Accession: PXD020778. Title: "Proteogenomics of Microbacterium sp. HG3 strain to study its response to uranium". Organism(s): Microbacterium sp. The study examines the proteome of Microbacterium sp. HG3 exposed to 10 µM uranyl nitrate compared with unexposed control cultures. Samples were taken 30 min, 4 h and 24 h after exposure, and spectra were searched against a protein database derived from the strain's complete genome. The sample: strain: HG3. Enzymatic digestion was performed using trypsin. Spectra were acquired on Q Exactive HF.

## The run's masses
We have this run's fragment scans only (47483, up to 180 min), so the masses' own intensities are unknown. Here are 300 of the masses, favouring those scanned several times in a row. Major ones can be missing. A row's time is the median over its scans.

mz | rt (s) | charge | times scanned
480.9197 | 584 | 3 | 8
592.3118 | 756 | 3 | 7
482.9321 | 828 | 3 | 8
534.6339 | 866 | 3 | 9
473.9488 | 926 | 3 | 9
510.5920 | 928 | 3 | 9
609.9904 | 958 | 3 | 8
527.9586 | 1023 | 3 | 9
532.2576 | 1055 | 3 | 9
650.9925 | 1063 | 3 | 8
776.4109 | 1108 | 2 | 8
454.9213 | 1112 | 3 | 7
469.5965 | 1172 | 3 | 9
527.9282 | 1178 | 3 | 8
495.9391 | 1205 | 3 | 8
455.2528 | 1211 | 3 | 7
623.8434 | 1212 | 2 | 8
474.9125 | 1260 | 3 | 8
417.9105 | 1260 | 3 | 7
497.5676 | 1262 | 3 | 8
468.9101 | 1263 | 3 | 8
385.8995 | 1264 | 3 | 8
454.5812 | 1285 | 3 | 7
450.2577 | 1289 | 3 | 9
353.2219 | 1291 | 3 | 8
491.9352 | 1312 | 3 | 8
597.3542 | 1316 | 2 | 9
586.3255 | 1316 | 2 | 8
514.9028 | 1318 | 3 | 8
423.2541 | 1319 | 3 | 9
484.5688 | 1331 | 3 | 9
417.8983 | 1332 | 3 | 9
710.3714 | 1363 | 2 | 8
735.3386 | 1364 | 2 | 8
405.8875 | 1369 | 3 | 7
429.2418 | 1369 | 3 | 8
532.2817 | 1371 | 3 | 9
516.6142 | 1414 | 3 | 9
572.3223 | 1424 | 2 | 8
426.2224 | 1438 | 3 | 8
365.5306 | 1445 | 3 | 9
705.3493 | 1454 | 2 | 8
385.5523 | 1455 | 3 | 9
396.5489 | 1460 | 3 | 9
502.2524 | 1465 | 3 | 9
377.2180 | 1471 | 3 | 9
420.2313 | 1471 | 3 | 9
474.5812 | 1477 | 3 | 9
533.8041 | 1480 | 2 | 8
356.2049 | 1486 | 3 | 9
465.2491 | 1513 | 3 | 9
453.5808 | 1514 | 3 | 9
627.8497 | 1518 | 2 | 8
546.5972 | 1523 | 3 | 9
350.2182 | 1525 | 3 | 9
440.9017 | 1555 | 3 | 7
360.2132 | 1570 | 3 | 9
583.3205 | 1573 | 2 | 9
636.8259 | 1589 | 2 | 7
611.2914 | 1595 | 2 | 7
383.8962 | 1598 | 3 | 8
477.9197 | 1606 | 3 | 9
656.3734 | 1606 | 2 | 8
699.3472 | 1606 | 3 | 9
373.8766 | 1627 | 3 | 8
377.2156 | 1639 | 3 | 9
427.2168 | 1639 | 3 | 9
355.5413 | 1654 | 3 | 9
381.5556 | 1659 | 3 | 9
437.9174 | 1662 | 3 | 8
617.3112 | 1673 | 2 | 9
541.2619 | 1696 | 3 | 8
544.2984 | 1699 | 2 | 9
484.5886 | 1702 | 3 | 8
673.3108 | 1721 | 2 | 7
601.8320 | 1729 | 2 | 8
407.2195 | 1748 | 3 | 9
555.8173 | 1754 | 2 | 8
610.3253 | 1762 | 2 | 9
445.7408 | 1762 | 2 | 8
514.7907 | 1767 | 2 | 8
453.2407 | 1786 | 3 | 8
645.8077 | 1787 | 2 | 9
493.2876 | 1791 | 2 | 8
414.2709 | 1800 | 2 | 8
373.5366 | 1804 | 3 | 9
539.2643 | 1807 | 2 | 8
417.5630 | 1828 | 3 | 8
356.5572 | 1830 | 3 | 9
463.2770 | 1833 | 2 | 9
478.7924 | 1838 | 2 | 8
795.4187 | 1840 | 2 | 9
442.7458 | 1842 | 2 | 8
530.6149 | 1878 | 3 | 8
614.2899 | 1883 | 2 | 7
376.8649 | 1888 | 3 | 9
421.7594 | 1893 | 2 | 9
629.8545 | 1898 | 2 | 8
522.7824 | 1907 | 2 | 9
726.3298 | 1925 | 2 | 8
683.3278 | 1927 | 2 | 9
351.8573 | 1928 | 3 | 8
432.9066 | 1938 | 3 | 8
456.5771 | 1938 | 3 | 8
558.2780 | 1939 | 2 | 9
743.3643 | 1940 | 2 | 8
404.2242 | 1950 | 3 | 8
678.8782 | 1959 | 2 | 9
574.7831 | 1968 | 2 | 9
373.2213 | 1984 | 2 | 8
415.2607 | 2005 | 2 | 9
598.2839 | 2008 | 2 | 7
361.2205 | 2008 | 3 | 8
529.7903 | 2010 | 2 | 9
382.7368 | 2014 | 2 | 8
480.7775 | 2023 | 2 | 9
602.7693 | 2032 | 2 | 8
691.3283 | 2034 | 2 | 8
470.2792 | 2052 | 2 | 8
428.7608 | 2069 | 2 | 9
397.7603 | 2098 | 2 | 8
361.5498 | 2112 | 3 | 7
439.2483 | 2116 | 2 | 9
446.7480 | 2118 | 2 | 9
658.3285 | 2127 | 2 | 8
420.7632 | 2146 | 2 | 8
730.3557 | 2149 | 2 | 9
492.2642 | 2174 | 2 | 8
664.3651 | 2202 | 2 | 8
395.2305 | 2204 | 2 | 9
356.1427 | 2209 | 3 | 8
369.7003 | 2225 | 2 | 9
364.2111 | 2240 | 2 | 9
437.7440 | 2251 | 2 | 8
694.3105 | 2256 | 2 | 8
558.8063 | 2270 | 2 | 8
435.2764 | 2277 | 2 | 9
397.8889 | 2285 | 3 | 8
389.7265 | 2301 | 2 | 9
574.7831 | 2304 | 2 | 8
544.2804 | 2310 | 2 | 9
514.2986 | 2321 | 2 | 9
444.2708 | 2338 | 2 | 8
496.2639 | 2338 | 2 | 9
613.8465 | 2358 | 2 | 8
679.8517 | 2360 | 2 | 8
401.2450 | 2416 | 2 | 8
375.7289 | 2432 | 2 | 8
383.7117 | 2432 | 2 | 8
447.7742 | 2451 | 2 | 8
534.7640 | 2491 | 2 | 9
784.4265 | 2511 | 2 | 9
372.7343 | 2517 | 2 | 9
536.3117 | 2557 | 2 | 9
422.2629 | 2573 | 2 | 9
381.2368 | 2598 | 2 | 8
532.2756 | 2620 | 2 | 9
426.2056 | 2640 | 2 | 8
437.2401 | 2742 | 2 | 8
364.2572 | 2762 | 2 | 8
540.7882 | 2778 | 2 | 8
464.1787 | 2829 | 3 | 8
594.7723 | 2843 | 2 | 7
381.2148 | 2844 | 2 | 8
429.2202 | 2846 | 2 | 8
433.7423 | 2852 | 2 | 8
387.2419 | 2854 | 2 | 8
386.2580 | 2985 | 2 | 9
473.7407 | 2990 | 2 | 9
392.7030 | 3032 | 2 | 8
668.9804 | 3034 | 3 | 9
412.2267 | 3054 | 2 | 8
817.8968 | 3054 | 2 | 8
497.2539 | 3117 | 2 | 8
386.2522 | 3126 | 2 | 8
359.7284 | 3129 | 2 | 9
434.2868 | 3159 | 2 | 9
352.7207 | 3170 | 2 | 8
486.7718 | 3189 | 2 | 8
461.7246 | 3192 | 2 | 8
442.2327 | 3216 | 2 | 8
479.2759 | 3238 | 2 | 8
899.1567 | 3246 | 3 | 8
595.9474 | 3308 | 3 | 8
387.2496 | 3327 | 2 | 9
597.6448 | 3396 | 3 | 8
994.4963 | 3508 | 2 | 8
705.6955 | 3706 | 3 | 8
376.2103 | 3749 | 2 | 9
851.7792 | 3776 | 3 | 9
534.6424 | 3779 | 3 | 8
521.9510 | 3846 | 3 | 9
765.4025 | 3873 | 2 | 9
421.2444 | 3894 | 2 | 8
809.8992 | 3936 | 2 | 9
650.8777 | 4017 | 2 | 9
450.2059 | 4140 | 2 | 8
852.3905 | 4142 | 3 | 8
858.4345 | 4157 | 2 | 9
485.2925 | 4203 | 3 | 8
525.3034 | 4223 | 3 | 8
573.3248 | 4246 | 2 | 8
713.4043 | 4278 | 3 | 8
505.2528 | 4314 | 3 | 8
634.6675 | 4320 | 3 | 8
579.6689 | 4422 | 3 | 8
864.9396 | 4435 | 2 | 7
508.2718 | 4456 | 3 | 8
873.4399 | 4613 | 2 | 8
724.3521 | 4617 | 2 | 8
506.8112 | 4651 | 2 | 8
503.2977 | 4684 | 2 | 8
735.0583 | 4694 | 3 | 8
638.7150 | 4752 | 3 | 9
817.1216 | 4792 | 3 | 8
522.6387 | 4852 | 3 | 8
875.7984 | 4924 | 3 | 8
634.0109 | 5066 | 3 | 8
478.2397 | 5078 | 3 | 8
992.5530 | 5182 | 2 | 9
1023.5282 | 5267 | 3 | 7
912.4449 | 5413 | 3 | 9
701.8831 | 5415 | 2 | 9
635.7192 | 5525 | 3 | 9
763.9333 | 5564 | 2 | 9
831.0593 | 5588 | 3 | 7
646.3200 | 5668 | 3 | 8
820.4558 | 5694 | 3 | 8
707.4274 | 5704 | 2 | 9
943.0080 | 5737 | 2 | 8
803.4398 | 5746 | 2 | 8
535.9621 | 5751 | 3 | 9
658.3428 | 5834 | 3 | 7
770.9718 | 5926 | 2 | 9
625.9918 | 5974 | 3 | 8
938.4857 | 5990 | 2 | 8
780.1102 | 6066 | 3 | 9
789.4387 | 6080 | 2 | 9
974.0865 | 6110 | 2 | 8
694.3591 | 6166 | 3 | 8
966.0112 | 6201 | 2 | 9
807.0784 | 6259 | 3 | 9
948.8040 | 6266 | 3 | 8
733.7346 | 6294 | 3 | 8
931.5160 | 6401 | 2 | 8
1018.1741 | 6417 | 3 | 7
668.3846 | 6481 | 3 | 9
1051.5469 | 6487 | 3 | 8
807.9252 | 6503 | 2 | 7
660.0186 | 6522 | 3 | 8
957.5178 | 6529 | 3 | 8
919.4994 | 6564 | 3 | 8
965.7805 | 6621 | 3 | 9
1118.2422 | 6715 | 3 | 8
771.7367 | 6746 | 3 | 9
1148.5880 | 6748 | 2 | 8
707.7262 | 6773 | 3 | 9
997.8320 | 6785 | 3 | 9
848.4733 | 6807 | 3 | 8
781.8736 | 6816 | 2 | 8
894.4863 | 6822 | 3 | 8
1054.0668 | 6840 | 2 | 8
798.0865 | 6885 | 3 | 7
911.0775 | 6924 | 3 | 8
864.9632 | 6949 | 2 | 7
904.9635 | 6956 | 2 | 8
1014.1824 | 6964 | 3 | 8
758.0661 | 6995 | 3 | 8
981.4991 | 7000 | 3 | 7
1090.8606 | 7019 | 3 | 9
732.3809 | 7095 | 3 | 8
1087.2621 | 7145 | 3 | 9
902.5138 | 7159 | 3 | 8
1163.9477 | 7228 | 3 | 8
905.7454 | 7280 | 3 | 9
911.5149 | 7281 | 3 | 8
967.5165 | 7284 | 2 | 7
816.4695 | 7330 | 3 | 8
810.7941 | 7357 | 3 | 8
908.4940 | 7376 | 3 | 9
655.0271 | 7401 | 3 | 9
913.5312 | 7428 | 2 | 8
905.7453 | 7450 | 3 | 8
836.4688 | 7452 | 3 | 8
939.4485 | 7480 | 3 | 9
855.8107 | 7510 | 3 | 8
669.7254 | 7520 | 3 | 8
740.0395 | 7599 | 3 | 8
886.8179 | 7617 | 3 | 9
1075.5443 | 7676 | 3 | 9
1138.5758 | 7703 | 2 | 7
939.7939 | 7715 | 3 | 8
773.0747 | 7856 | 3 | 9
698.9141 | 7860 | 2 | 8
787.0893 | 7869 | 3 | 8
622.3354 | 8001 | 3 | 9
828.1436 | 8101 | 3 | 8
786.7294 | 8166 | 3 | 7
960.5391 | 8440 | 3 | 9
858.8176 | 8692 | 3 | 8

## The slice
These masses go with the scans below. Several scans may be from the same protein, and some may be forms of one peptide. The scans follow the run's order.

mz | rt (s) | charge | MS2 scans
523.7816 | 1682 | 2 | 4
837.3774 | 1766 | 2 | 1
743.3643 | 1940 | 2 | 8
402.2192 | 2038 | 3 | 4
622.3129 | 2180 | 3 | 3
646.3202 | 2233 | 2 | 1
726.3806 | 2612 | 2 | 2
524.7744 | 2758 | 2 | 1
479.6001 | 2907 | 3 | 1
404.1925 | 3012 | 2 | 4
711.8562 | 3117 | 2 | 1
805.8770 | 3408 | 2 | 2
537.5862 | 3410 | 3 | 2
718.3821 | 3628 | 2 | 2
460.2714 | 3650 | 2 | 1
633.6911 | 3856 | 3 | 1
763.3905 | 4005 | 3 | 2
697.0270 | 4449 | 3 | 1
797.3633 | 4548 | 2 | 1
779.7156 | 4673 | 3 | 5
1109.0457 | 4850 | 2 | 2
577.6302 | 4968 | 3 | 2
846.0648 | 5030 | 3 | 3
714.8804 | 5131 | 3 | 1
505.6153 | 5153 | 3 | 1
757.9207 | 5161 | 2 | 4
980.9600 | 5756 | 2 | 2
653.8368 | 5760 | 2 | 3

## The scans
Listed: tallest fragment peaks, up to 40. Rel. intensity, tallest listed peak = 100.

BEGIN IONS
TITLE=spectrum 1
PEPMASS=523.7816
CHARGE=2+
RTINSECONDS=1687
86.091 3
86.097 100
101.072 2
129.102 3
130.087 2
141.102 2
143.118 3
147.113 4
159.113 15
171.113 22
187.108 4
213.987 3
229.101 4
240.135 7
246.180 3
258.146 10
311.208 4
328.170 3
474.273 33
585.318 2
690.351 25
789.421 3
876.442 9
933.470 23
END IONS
Peak labels: 147.113 y1 +K; 246.180 y2 +V; 474.273 y4 +PM; 690.351 y6 +SE; 789.421 y7 +V; 876.442 y8 +S; 933.470 y9 +G; 171.113 b2 +IG; 258.146 b3 +S; 129.102 y1-18; 130.087 y1-17; 585.318 y5-18; 240.135 b3-18; 143.118 a2; 159.113 internal SV-28; 187.108 internal SV; 229.101 internal PM; 328.170 internal PMV; 86.097 imm(L/I)
ID: IGSVSEPMVK
Est. probability: 99%

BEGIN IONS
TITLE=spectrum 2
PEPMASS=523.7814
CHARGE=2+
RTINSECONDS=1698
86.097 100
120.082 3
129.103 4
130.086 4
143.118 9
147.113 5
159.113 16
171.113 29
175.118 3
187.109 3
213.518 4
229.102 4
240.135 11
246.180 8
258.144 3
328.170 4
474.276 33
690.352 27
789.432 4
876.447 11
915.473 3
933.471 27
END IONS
Same precursor as scan 1 and at about the same time. Shared peaks include scan 1's b3, y1, y2, y4, y6, y7, y8 and y9.
Peak labels: 147.113 y1 +K; 246.180 y2 +V; 474.276 y4 +PM; 690.352 y6 +SE; 789.432 y7 +V; 876.447 y8 +S; 933.471 y9 +G; 171.113 b2 +IG; 258.144 b3 +S; 129.103 y1-18; 130.086 y1-17; 915.473 y9-18; 240.135 b3-18; 143.118 a2; 159.113 internal SV-28; 187.109 internal SV; 229.102 internal PM; 328.170 internal PMV; 86.097 imm(L/I)
ID: IGSVSEPMVK
Est. probability: 99%

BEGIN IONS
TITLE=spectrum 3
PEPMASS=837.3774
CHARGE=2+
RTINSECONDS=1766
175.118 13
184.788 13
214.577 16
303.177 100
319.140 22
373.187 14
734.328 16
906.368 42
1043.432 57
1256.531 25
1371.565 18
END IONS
Peak labels: 175.118 y1 +R; 303.177 y2 +Q; 734.328 y6; 906.368 y8 +GD; 1043.432 y9 +H; 319.140 b3 +GFN; 1256.531 b13; 1371.565 b14 +D
ID: GFNVGGVHGDMGQDQR
Est. probability: 90%

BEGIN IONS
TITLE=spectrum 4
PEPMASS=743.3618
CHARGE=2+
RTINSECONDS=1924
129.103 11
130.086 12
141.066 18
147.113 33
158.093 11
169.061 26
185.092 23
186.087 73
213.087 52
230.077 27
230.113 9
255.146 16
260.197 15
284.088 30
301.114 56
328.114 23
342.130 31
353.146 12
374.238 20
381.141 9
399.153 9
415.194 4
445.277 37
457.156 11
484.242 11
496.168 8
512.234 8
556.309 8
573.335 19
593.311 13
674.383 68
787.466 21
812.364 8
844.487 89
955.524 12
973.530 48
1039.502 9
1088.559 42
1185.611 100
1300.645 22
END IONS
Peak labels: 147.113 y1 +K; 260.197 y2 +I; 374.238 y3 +N; 445.277 y4 +A; 573.335 y5 +Q; 674.383 y6 +T; 787.466 y7 +L; 844.487 y8 +G; 973.530 y9 +E; 1088.559 y10 +D; 1185.611 y11 +P; 593.311 y11(2+); 1300.645 y12 +D; 186.087 b2 +AN; 301.114 b3 +D; 129.103 y1-18; 130.086 y1-17; 556.309 y5-17; 955.524 y9-18; 169.061 b2-17; 284.088 b3-17; 381.141 b4-17; 496.168 b5-17; 158.093 a2; 185.092 internal DP-28; 213.087 internal DP; 230.077 internal ND; 230.113 internal TQ; 328.114 internal DPD; 342.130 internal PDE; 399.153 internal PDEG; 415.194 internal TQAN; 457.156 internal DPDE; 512.234 internal PDEGL
ID: ANDPDEGLTQANIK
Est. probability: 99%

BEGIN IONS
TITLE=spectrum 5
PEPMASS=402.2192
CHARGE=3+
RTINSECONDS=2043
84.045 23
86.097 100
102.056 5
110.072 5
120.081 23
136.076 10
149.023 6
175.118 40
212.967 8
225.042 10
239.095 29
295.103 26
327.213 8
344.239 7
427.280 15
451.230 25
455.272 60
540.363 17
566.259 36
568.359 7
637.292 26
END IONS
Peak labels: 175.118 y1 +R; 451.230 y3 +FE; 566.259 y4 +D; 637.292 y5 +A; 327.213 b3 +RIG; 455.272 b4 +Q; 568.359 b5 +I; 427.280 a4; 540.363 a5; 84.045 imm(E-18); 86.097 imm(L/I); 102.056 imm(E); 120.081 imm(F)
ID: RIGQIADFER
Est. probability: 99%

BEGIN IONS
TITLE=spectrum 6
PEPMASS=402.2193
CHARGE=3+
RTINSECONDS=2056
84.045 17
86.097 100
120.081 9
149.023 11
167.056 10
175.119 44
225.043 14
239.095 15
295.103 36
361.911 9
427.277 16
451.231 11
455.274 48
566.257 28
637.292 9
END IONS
The same precursor as scan 5 and at about the same time. The peaks in common include that scan's b4, y1, y3, y4 and y5.
Peak labels: 175.119 y1 +R; 451.231 y3 +FE; 566.257 y4 +D; 637.292 y5 +A; 455.274 b4; 427.277 a4; 84.045 imm(E-18); 86.097 imm(L/I); 120.081 imm(F)
ID: RIGQIADFER
Est. probability: 99%

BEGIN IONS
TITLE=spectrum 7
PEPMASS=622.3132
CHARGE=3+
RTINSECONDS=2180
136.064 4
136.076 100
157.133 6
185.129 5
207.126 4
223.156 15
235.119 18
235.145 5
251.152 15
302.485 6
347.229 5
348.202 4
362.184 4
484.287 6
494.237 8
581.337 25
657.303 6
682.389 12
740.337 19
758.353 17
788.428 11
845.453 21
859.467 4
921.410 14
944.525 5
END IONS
Peak labels: 347.229 y3 +ISK; 484.287 y4 +H; 581.337 y5 +P; 682.389 y6 +T; 845.453 y7 +Y; 944.525 y8 +V; 251.152 b2 +HI; 494.237 b5 +EGG; 657.303 b6 +Y; 758.353 b7 +T; 921.410 b8 +Y; 362.184 b3-18; 740.337 b7-18; 223.156 a2; 207.126 internal PH-28; 235.119 internal PH; 348.202 internal PHI; 136.076 imm(Y)
ID: HIEGGYTYVYTPHISK
Est. probability: 99%

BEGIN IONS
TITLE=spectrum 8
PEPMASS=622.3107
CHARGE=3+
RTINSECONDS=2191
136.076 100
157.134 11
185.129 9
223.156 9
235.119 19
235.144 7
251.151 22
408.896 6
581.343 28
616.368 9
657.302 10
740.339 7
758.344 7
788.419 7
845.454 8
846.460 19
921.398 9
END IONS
The same precursor as scan 7 and at about the same time. Shared peaks include scan 7's b2, b6, b7, y5 and y7.
Peak labels: 581.343 y5; 845.454 y7 +YT; 251.151 b2 +HI; 657.302 b6; 758.344 b7 +T; 740.339 b7-18; 223.156 a2; 235.119 internal PH; 136.076 imm(Y)
ID: HIEGGYTYVYTPHISK
Est. probability: 90%

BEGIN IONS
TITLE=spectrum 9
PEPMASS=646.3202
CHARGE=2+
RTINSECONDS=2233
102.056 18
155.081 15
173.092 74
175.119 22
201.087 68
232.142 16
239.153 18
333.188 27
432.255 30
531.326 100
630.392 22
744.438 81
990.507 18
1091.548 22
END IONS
Peak labels: 175.119 y1 +R; 232.142 y2 +G; 333.188 y3 +T; 432.255 y4 +V; 531.326 y5 +V; 630.392 y6 +V; 744.438 y7 +N; 990.507 y9 +DM; 1091.548 y10 +T; 201.087 b2 +AE; 173.092 a2; 102.056 imm(E)
ID: AETDMNVVVTGR
Est. probability: 99%

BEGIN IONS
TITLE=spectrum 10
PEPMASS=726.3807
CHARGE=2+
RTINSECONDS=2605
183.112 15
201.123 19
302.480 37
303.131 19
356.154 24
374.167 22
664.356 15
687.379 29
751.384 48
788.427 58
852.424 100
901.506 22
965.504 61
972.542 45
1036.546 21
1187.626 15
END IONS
Peak labels: 664.356 y6; 751.384 y7 +S; 852.424 y8 +T; 965.504 y9 +L; 1036.546 y10 +A; 201.123 b2 +IS; 788.427 b9; 687.379 y7-64; 901.506 y9-64; 972.542 y10-64; 183.112 b2-18; 303.131 internal SSGA
ID: ISSGAALTSATGM(+15.99)LR
Est. probability: 90%

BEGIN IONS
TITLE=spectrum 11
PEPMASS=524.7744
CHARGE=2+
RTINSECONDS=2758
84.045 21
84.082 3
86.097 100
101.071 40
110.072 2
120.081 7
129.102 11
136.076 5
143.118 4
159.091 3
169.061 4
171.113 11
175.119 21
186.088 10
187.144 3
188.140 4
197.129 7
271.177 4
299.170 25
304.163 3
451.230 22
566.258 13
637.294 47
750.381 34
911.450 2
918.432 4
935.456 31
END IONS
Compared with scan 5, this peptide measures about 156.10 Da lighter. Recurring here: scan 5's y1, y3, y4 and y5. Moved by the same mass: that scan's b3 to 171.113 (b2 here), b4 to 299.170 (b3 here).
Peak labels: 175.119 y1 +R; 304.163 y2 +E; 451.230 y3 +F; 566.258 y4 +D; 637.294 y5 +A; 750.381 y6 +I; 935.456 y8 +GQ; 171.113 b2 +IG; 299.170 b3 +Q; 918.432 y8-17; 143.118 a2; 271.177 a3; 186.088 internal GQ; 84.045 imm(E-18); 86.097 imm(L/I); 101.071 imm(Q); 120.081 imm(F)
ID: IGQIADFER
Est. probability: 99%

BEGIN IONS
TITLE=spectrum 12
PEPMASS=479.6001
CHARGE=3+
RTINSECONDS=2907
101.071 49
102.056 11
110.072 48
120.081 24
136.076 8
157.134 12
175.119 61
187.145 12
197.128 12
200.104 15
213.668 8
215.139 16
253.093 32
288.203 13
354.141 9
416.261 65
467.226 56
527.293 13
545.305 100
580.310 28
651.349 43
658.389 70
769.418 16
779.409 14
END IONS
Peak labels: 175.119 y1 +R; 288.203 y2 +L; 416.261 y3 +Q; 545.305 y4 +E; 658.389 y5 +L; 215.139 b2 +LT; 467.226 b4 +HD; 580.310 b5 +I; 651.349 b6 +A; 779.409 b7 +Q; 527.293 y4-18; 769.418 y6-17; 197.128 b2-18; 187.145 a2; 200.104 internal AQ; 253.093 internal HD; 354.141 internal THD; 101.071 imm(Q); 102.056 imm(E); 110.072 imm(H)
ID: LTHDIAQLEQLR
Est. probability: 75%
Competing matches: ITHDIAQLEQLR [25%]

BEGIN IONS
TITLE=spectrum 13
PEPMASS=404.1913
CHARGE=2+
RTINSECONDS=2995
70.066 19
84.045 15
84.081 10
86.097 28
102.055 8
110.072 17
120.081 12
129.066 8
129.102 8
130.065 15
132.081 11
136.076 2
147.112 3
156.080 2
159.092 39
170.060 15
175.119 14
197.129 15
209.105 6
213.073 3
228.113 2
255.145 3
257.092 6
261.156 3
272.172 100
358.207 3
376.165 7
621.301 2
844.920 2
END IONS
Peak labels: nothing assigned
ID: unidentified

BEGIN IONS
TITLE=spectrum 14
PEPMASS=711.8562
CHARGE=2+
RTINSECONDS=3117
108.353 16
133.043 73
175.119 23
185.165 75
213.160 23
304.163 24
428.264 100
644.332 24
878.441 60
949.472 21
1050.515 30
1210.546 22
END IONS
Peak labels: 175.119 y1 +R; 428.264 y4 +GVP; 644.332 y6 +TN(+0.98); 878.441 y8 +SF; 949.472 y9 +A; 1050.515 y10 +T; 1210.546 y11 +C(+57.02); 213.160 b2 +VL; 185.165 a2; 133.043 imm(C(cam))
ID: VLC(+57.02)TASFTN(+0.98)GVPR
Est. probability: 98%

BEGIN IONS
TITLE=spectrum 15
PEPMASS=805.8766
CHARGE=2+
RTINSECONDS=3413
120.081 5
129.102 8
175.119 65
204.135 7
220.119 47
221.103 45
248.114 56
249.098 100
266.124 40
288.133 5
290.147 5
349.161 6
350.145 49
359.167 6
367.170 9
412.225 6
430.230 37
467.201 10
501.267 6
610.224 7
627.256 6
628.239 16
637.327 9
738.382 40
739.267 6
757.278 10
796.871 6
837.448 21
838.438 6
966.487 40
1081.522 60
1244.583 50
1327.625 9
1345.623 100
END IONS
Peak labels: 175.119 y1 +R; 290.147 y2 +D; 637.327 y5 +SFI; 738.382 y6 +T; 837.448 y7 +V; 966.487 y8 +E; 1081.522 y9 +D; 1244.583 y10 +Y; 1345.623 y11 +T; 266.124 b2 +QH; 367.170 b3 +T; 1327.625 y11-18; 248.114 b2-18; 249.098 b2-17; 349.161 b3-18; 350.145 b3-17; 627.256 b5-18; 628.239 b5-17; 757.278 b6-17; 796.871 precursor-18(2+); 120.081 imm(F)
ID: QHTYDEVTSFIDR
Est. probability: 99%

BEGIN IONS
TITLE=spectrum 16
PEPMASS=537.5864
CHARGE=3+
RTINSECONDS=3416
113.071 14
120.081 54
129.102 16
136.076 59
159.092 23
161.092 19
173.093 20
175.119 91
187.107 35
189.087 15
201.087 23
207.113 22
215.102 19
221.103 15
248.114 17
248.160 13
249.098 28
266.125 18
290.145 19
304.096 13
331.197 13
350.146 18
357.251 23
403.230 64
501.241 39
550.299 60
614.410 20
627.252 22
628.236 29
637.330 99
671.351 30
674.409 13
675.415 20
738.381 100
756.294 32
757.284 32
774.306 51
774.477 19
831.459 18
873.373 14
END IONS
Same neutral mass as scan 15, at another charge and at about the same time. Shared peaks include scan 15's b2, y1, y2, y5 and y6.
Peak labels: 175.119 y1 +R; 290.145 y2 +D; 403.230 y3 +I; 550.299 y4 +F; 637.330 y5 +S; 738.381 y6 +T; 266.125 b2 +QH; 774.306 b6; 873.373 b7 +V; 248.114 b2-18; 249.098 b2-17; 350.146 b3-17; 627.252 b5-18; 628.236 b5-17; 756.294 b6-18; 757.284 b6-17; 161.092 internal TS-28; 189.087 internal TS; 120.081 imm(F); 136.076 imm(Y)
ID: QHTYDEVTSFIDR
Est. probability: 99%

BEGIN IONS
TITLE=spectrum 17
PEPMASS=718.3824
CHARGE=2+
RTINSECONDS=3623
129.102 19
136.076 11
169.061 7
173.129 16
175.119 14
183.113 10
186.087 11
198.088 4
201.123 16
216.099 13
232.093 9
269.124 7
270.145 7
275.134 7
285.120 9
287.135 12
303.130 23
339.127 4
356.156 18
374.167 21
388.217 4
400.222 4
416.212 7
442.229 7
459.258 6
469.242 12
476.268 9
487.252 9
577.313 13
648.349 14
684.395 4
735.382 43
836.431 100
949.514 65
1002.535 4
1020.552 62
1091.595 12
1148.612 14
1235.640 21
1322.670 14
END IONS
Relative to scan 10, the neutral mass is about 16.00 Da lighter. The peaks in common include scan 10's b2. Shifted by that mass: scan 10's y6 to 648.349, y7 to 735.382, y8 to 836.431, y9 to 949.514, y10 to 1020.552.
Peak labels: 175.119 y1 +R; 476.268 y4 +GML; 577.313 y5 +T; 648.349 y6 +A; 735.382 y7 +S; 836.431 y8 +T; 949.514 y9 +L; 1020.552 y10 +A; 1091.595 y11 +A; 1148.612 y12 +G; 1235.640 y13 +S; 1322.670 y14 +S; 201.123 b2 +IS; 416.212 b5 +SGA; 487.252 b6 +A; 1002.535 y10-18; 183.113 b2-18; 270.145 b3-18; 469.242 b6-18; 173.129 a2; 388.217 a5; 459.258 a6; 198.088 internal SGA-18; 216.099 internal SGA; 232.093 internal SSG; 287.135 internal SGAA; 303.130 internal SSGA
ID: ISSGAALTSATGMLR
Est. probability: 99%

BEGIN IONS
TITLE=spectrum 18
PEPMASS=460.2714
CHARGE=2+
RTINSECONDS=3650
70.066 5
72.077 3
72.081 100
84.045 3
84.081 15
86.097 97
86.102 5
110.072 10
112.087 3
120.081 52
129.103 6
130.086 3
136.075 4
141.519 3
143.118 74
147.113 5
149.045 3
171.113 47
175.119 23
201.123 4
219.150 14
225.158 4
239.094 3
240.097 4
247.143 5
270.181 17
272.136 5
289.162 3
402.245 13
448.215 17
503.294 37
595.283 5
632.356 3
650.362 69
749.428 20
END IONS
Peak labels: 175.119 y1 +R; 289.162 y2 +N; 402.245 y3 +L; 503.294 y4 +T; 650.362 y5 +F; 749.428 y6 +V; 171.113 b2 +GL; 270.181 b3 +V; 272.136 y2-17; 632.356 y5-18; 143.118 a2; 219.150 internal VF-28; 247.143 internal VF; 72.081 imm(V); 86.097 imm(L/I); 112.087 imm(R-17); 120.081 imm(F)
ID: GLVFTLNR
Est. probability: 99%

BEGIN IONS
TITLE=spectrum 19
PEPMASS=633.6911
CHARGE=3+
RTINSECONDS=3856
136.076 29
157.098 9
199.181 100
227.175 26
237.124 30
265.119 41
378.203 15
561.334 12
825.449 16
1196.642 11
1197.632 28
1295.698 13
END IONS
Peak labels: 561.334 y5; 825.449 y7 +TY; 1196.642 y11; 1295.698 y12 +V; 227.175 b2 +LL; 199.181 a2; 157.098 internal VG; 237.124 internal TY-28; 265.119 internal TY; 378.203 internal LTY; 136.076 imm(Y)
ID: LLTYIVGADKTYTATIR
Est. probability: 90%

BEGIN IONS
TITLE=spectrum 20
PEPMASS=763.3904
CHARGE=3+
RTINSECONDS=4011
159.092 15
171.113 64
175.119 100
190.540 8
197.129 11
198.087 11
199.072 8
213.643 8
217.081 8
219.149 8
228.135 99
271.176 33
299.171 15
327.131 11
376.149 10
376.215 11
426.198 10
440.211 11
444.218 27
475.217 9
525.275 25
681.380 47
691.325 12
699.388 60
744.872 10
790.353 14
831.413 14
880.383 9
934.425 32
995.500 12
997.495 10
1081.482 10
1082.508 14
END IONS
Peak labels: 175.119 y1 +R; 444.218 y4 +PGD; 699.388 y6 +VR; 744.872 y13(2+); 995.500 y18(2+); 171.113 b2 +AV; 228.135 b3 +G; 299.171 b4 +A; 681.380 y6-18; 997.495 y9-17; 271.176 a4; 199.072 internal SE-18; 217.081 internal SE; 376.149 internal PDY; 475.217 internal PDYV
ID: AVGASELTAPDYVSIDVRPGDR
Est. probability: 90%

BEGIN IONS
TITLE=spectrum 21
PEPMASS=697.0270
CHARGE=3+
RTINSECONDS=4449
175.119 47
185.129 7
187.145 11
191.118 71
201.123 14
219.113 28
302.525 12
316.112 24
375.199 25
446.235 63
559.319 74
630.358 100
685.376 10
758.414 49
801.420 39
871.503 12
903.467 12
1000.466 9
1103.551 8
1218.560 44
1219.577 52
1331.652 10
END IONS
Peak labels: 175.119 y1 +R; 375.199 y3 +AE; 446.235 y4 +A; 559.319 y5 +L; 630.358 y6 +A; 758.414 y7 +Q; 871.503 y8 +L; 219.113 b2 +AF; 903.467 b8; 1103.551 b10 +AE; 1331.652 b12 +DL; 685.376 b6-18; 191.118 a2; 185.129 internal AL; 316.112 internal AED
ID: AFTLNRAEAEDLQALAAER
Est. probability: 99%

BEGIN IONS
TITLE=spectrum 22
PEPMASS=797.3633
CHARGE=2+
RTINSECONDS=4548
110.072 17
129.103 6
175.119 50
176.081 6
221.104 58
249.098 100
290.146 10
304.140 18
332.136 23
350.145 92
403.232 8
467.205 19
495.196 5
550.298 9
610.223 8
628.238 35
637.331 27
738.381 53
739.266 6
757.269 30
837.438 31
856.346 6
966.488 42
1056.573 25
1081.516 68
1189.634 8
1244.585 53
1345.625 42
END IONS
Relative to scan 16, this peptide measures about 17.03 Da lighter. Recurring here: that scan's y1, y2, y3, y4, y5 and y6. Shifted by that mass: scan 16's b2 to 249.098, b7 to 856.346.
Peak labels: 175.119 y1 +R; 290.146 y2 +D; 403.232 y3 +I; 550.298 y4 +F; 637.331 y5 +S; 738.381 y6 +T; 837.438 y7 +V; 966.488 y8 +E; 1081.516 y9 +D; 1244.585 y10 +Y; 1345.625 y11 +T; 249.098 b2 +(-17.03)-QH; 350.145 b3 +T; 628.238 b5 +YD; 856.346 b7 +EV; 332.136 b3-18; 495.196 b4-18; 610.223 b5-18; 739.266 b6-18; 221.104 a2; 110.072 imm(H)
ID: (-17.03)-QHTYDEVTSFIDR
Est. probability: 99%

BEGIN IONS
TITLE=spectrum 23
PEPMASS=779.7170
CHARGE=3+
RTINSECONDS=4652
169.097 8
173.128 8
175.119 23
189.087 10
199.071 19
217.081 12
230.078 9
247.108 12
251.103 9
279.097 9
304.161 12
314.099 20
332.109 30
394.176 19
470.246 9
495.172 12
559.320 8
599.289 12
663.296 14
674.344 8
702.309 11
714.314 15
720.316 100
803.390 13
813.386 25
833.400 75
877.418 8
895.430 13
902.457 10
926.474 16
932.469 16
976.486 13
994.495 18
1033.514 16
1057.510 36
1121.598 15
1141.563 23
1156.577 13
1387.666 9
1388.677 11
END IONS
Peak labels: 175.119 y1 +R; 304.161 y2 +E; 663.296 y5 +TEE; 720.316 y6 +G; 833.400 y7 +L; 932.469 y8 +V; 1033.514 y9 +T; 895.430 b9; 994.495 b10 +V; 1141.563 b11 +F; 702.309 y6-18; 169.097 b2-18; 877.418 b9-18; 976.486 b10-18; 1387.666 b13-18; 1388.677 b13-18 iso1
ID: VSGDLQHASVFYTVLGTEEER
Est. probability: 99%
Probably co-isolated: DTDYVVMNDEVMIVDEHTGR, 3+, precursor 780.02. Ions: 217.081 b2; 332.109 b3; 470.246 y4; 495.172 b4; 599.289 y5; 714.314 y6; 813.386 y7; 926.474 y8; 1057.510 y9; 1156.577 y10

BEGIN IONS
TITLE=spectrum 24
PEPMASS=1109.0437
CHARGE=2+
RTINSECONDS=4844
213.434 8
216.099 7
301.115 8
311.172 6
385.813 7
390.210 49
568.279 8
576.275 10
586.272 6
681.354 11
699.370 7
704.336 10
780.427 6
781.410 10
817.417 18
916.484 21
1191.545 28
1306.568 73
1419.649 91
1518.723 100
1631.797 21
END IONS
Peak labels: 390.210 y4; 576.275 y6 +AD; 704.336 y7 +Q; 817.417 y8 +L; 916.484 y9 +V; 1191.545 y11 +C(+57.02)D; 1306.568 y12 +D; 1419.649 y13 +I; 1518.723 y14 +V; 1631.797 y15 +I; 699.370 b7; 568.279 b6-18; 681.354 b7-18; 780.427 b8-18; 781.410 b8-17; 216.099 internal NT; 301.115 internal GEN
ID: ALGENTIVIDC(+57.02)DVLQADGGTR
Est. probability: 99%

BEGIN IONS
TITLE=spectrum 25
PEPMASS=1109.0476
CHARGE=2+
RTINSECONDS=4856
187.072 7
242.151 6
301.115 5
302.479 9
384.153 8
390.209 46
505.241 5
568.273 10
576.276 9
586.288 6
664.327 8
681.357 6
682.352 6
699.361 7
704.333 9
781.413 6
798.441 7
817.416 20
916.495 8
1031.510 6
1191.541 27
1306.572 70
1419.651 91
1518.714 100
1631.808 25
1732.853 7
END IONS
The same precursor as scan 24 and at about the same time. Recurring here: scan 24's y7, y8, y9, y11, y12, y13, y14 and y15.
Peak labels: 390.209 y4; 505.241 y5 +D; 576.276 y6 +A; 704.333 y7 +Q; 817.416 y8 +L; 916.495 y9 +V; 1031.510 y10 +D; 1191.541 y11 +C(+57.02); 1306.572 y12 +D; 1419.651 y13 +I; 1518.714 y14 +V; 1631.808 y15 +I; 1732.853 y16 +T; 242.151 b3 +ALG; 586.288 b6 +ENT; 699.361 b7 +I; 798.441 b8 +V; 568.273 b6-18; 681.357 b7-18; 682.352 b7-17; 781.413 b8-17; 187.072 internal GE; 301.115 internal GEN
ID: ALGENTIVIDC(+57.02)DVLQADGGTR
Est. probability: 99%

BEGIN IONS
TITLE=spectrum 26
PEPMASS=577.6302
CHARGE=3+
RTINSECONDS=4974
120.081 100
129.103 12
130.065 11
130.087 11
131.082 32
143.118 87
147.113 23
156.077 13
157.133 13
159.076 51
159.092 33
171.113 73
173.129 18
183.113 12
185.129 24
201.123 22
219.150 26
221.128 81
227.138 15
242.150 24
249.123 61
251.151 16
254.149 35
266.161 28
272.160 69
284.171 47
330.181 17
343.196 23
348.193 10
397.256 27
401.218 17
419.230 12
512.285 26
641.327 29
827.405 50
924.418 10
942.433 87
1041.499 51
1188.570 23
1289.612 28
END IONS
Peak labels: 147.113 y1 +K; 284.171 y2 +H; 397.256 y3 +L; 512.285 y4 +D; 641.327 y5 +E; 827.405 y6 +W; 942.433 y7 +D; 1041.499 y8 +V; 1188.570 y9 +F; 1289.612 y10 +T; 159.076 b2 +TG; 272.160 b3 +I; 343.196 b4 +A; 129.103 y1-18; 130.087 y1-17; 266.161 y2-18; 924.418 y7-18; 254.149 b3-18; 131.082 a2; 143.118 internal GI-28; 157.133 internal IA-28; 171.113 internal GI; 173.129 internal VT-28; 183.113 internal VT-18; 185.129 internal IA; 201.123 internal VT; 221.128 internal TF-28; 242.150 internal GIA; 249.123 internal TF; 251.151 internal LH; 330.181 internal VTF-18; 348.193 internal VTF; 419.230 internal AVTF; 120.081 imm(F); 159.092 imm(W)
ID: TGIAVTFVDWEDLHK
Est. probability: 99%

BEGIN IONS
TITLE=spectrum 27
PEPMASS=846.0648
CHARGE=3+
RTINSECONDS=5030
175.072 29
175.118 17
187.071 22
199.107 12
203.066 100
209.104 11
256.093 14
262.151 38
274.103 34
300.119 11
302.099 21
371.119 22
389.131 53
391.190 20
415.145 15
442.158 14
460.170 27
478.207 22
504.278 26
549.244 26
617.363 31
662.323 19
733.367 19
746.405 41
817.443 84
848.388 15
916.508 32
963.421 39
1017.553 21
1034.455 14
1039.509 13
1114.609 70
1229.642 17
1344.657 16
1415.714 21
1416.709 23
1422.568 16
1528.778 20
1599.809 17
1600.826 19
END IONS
Peak labels: 175.118 y1 +R; 262.151 y2 +S; 391.190 y3 +E; 504.278 y4 +L; 617.363 y5 +L; 746.405 y6 +E; 817.443 y7 +A; 916.508 y8 +V; 1017.553 y9 +T; 1114.609 y10 +P; 1229.642 y11 +D; 1344.657 y12 +D; 1415.714 y13 +A; 1528.778 y14 +L; 1599.809 y15 +A; 203.066 b2 +SD; 274.103 b3 +A; 389.131 b4 +D; 460.170 b5 +A; 1422.568 b15; 256.093 b3-18; 371.119 b4-18; 442.158 b5-18; 175.072 a2; 187.071 internal DA; 199.107 internal PT; 209.104 internal AH; 302.099 internal DAD; 478.207 internal PGDAH; 549.244 internal PGDAHA; 1416.709 y13 iso1; 1600.826 y15 iso1
ID: SDADAPGDAHALADDPTVAELLESR
Est. probability: 99%

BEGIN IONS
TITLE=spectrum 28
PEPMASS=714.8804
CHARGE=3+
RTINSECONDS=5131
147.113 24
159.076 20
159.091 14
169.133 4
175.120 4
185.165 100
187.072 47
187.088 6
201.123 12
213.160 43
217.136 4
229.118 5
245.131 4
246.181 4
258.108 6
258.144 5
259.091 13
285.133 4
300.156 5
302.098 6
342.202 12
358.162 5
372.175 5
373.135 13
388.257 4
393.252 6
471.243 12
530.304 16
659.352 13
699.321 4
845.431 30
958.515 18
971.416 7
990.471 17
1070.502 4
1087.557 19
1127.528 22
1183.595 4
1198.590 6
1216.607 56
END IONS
Peak labels: nothing assigned
ID: unassigned
Seems to contain ions of: ADADLMVWLHGDTAEELQK, 3+, precursor 714.68. Ions: 147.113 y1; 187.072 b2; 258.108 b3; 373.135 b4; 388.257 y3; 990.471 y9; 1127.528 y10

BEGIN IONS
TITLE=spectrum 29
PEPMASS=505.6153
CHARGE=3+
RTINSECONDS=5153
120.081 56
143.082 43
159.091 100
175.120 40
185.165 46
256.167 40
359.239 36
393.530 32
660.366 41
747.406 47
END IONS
Peak labels: 175.120 y1 +R; 359.239 y3 +LA; 660.366 y6 +TAE; 747.406 y7 +S; 143.082 b2 +AA; 256.167 b3 +L; 159.091 imm(W)
ID: AALVWNLSTAELAR
Est. probability: 85%
Competing matches: AALVWNISTAELAR [5%]

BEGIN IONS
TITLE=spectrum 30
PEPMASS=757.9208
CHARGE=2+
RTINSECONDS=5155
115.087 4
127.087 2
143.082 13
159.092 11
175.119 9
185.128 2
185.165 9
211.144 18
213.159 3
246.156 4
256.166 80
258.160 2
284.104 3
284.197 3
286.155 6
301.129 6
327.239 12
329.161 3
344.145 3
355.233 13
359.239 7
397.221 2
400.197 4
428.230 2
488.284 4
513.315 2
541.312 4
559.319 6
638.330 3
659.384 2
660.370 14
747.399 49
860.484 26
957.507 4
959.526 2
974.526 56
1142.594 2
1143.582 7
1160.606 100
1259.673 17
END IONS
Same neutral mass as scan 29, at another charge and at about the same time. Shared peaks include that scan's b2, b3, y1, y3, y6 and y7.
Peak labels: 175.119 y1 +R; 246.156 y2 +A; 359.239 y3 +L; 488.284 y4 +E; 559.319 y5 +A; 660.370 y6 +T; 747.399 y7 +S; 860.484 y8 +L; 974.526 y9 +N; 1160.606 y10 +W; 1259.673 y11 +V; 143.082 b2 +AA; 256.166 b3 +L; 355.233 b4 +V; 541.312 b5 +W; 957.507 y9-17; 1142.594 y10-18; 1143.582 y10-17; 638.330 b6-17; 115.087 a2; 327.239 a4; 513.315 a5; 185.128 internal AL; 185.165 internal LV-28; 213.159 internal LV; 258.160 internal VW-28; 284.197 internal ALV; 286.155 internal VW; 301.129 internal WN; 400.197 internal VWN; 159.092 imm(W)
ID: AALVWNLSTAELAR
Est. probability: 95%
Competing matches: AALVWNISTAELAR [5%]

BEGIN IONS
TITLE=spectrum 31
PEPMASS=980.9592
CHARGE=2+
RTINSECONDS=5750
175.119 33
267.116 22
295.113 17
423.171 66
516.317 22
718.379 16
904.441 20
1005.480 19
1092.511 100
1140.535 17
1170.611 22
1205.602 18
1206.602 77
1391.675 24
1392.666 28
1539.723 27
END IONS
Peak labels: 175.119 y1 +R; 516.317 y4 +VIE; 718.379 y6 +SD; 904.441 y8 +AD; 1005.480 y9 +T; 1092.511 y10 +S; 1205.602 y11 +L; 1391.675 y12 +W; 295.113 b2 +MY; 423.171 b3 +Q; 267.116 a2; 1392.666 y12 iso1
ID: MYQFWLSTADSDVIER
Est. probability: 99%

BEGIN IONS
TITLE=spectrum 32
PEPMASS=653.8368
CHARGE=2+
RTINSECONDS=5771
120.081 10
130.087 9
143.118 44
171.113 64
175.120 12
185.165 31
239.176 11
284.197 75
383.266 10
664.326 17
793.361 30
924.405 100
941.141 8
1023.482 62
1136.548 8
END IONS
Peak labels: 175.120 y1 +R; 664.326 y5; 793.361 y6 +E; 924.405 y7 +M; 1023.482 y8 +V; 1136.548 y9 +L; 171.113 b2 +GL; 284.197 b3 +L; 383.266 b4 +V; 143.118 a2
ID: GLLVMEAMWTR
Est. probability: 99%

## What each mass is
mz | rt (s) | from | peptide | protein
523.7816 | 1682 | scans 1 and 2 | IGSVSEPMVK | lepA
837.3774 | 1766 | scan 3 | GFNVGGVHGDMGQDQR | RNA helicase (A0AAD3X5I7)
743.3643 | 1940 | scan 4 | ANDPDEGLTQANIK | a variant or close relative of RNA helicase (A0AAD3X5I7)
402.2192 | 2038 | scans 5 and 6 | RIGQIADFER | Ribose-5-phosphate isomerase (A0ACD4B1J0)
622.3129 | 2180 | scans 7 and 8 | HIEGGYTYVYTPHISK | -
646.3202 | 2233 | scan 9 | AETDMNVVVTGR | a variant or close relative of rph
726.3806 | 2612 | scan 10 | ISSGAALTSATGM(+15.99)LR | rbfA
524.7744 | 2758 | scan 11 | IGQIADFER | Ribose-5-phosphate isomerase (A0ACD4B1J0)
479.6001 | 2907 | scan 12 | LTHDIAQLEQLR (I or L uncertain) | xseA
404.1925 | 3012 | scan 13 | not assigned | -
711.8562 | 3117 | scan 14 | VLC(+57.02)TASFTN(+0.98)GVPR | rph
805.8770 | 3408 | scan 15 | QHTYDEVTSFIDR | Ribose-5-phosphate isomerase (A0ACD4B1J0)
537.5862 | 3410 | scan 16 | QHTYDEVTSFIDR | Ribose-5-phosphate isomerase (A0ACD4B1J0)
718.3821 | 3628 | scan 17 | ISSGAALTSATGMLR | rbfA
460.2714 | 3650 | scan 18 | GLVFTLNR | -
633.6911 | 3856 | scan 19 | LLTYIVGADKTYTATIR | -
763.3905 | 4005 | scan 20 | AVGASELTAPDYVSIDVRPGDR | -
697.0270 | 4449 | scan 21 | AFTLNRAEAEDLQALAAER | Gfo/Idh/MocA family oxidoreductase (A0ACD4B366)
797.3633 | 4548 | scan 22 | (-17.03)-QHTYDEVTSFIDR | Ribose-5-phosphate isomerase (A0ACD4B1J0)
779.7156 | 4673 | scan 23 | VSGDLQHASVFYTVLGTEEER | rbfA
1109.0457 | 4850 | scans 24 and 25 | ALGENTIVIDC(+57.02)DVLQADGGTR | rph
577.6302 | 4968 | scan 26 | TGIAVTFVDWEDLHK | RNA helicase (A0AAD3X5I7)
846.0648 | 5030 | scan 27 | SDADAPGDAHALADDPTVAELLESR | -
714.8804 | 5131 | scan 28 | not assigned | -
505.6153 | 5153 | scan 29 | AALVWNLSTAELAR | Ribose-5-phosphate isomerase (A0ACD4B1J0)
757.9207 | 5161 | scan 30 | AALVWNLSTAELAR | Ribose-5-phosphate isomerase (A0ACD4B1J0)
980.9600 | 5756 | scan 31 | MYQFWLSTADSDVIER | -
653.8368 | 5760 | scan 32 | GLLVMEAMWTR | Gfo/Idh/MocA family oxidoreductase (A0ACD4B366)

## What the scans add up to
- Scans 3, 4 and 26: 3 peptides of RNA helicase (F6W70_05590, A0AAD3X5I7, Microbacterium maritypicum) or of its close relatives.
- Scans 5, 6, 11, 15, 16, 22, 29 and 30: 4 peptides of Ribose-5-phosphate isomerase (NMQ05_09360, A0ACD4B1J0, Microbacterium maritypicum). These scans cover residues 88-101, 115-127 and 142-151 of its 161 residues.
- Scans 9, 14, 24 and 25: 3 peptides of Ribonuclease PH (rph, A0AAJ6AQ57, Microbacterium maritypicum) or of its close relatives.
- Scans 10, 17 and 23: 2 peptides of 30S ribosome-binding factor RbfA (rbfA, A0ACD4B1Y6, Microbacterium maritypicum). These scans cover residues 40-75 of its 141 residues.
- Scans 21 and 32: 2 peptides of Gfo/Idh/MocA family oxidoreductase (NMQ05_12830, A0ACD4B366, Microbacterium maritypicum). These scans cover residues 96-125 of its 328 residues.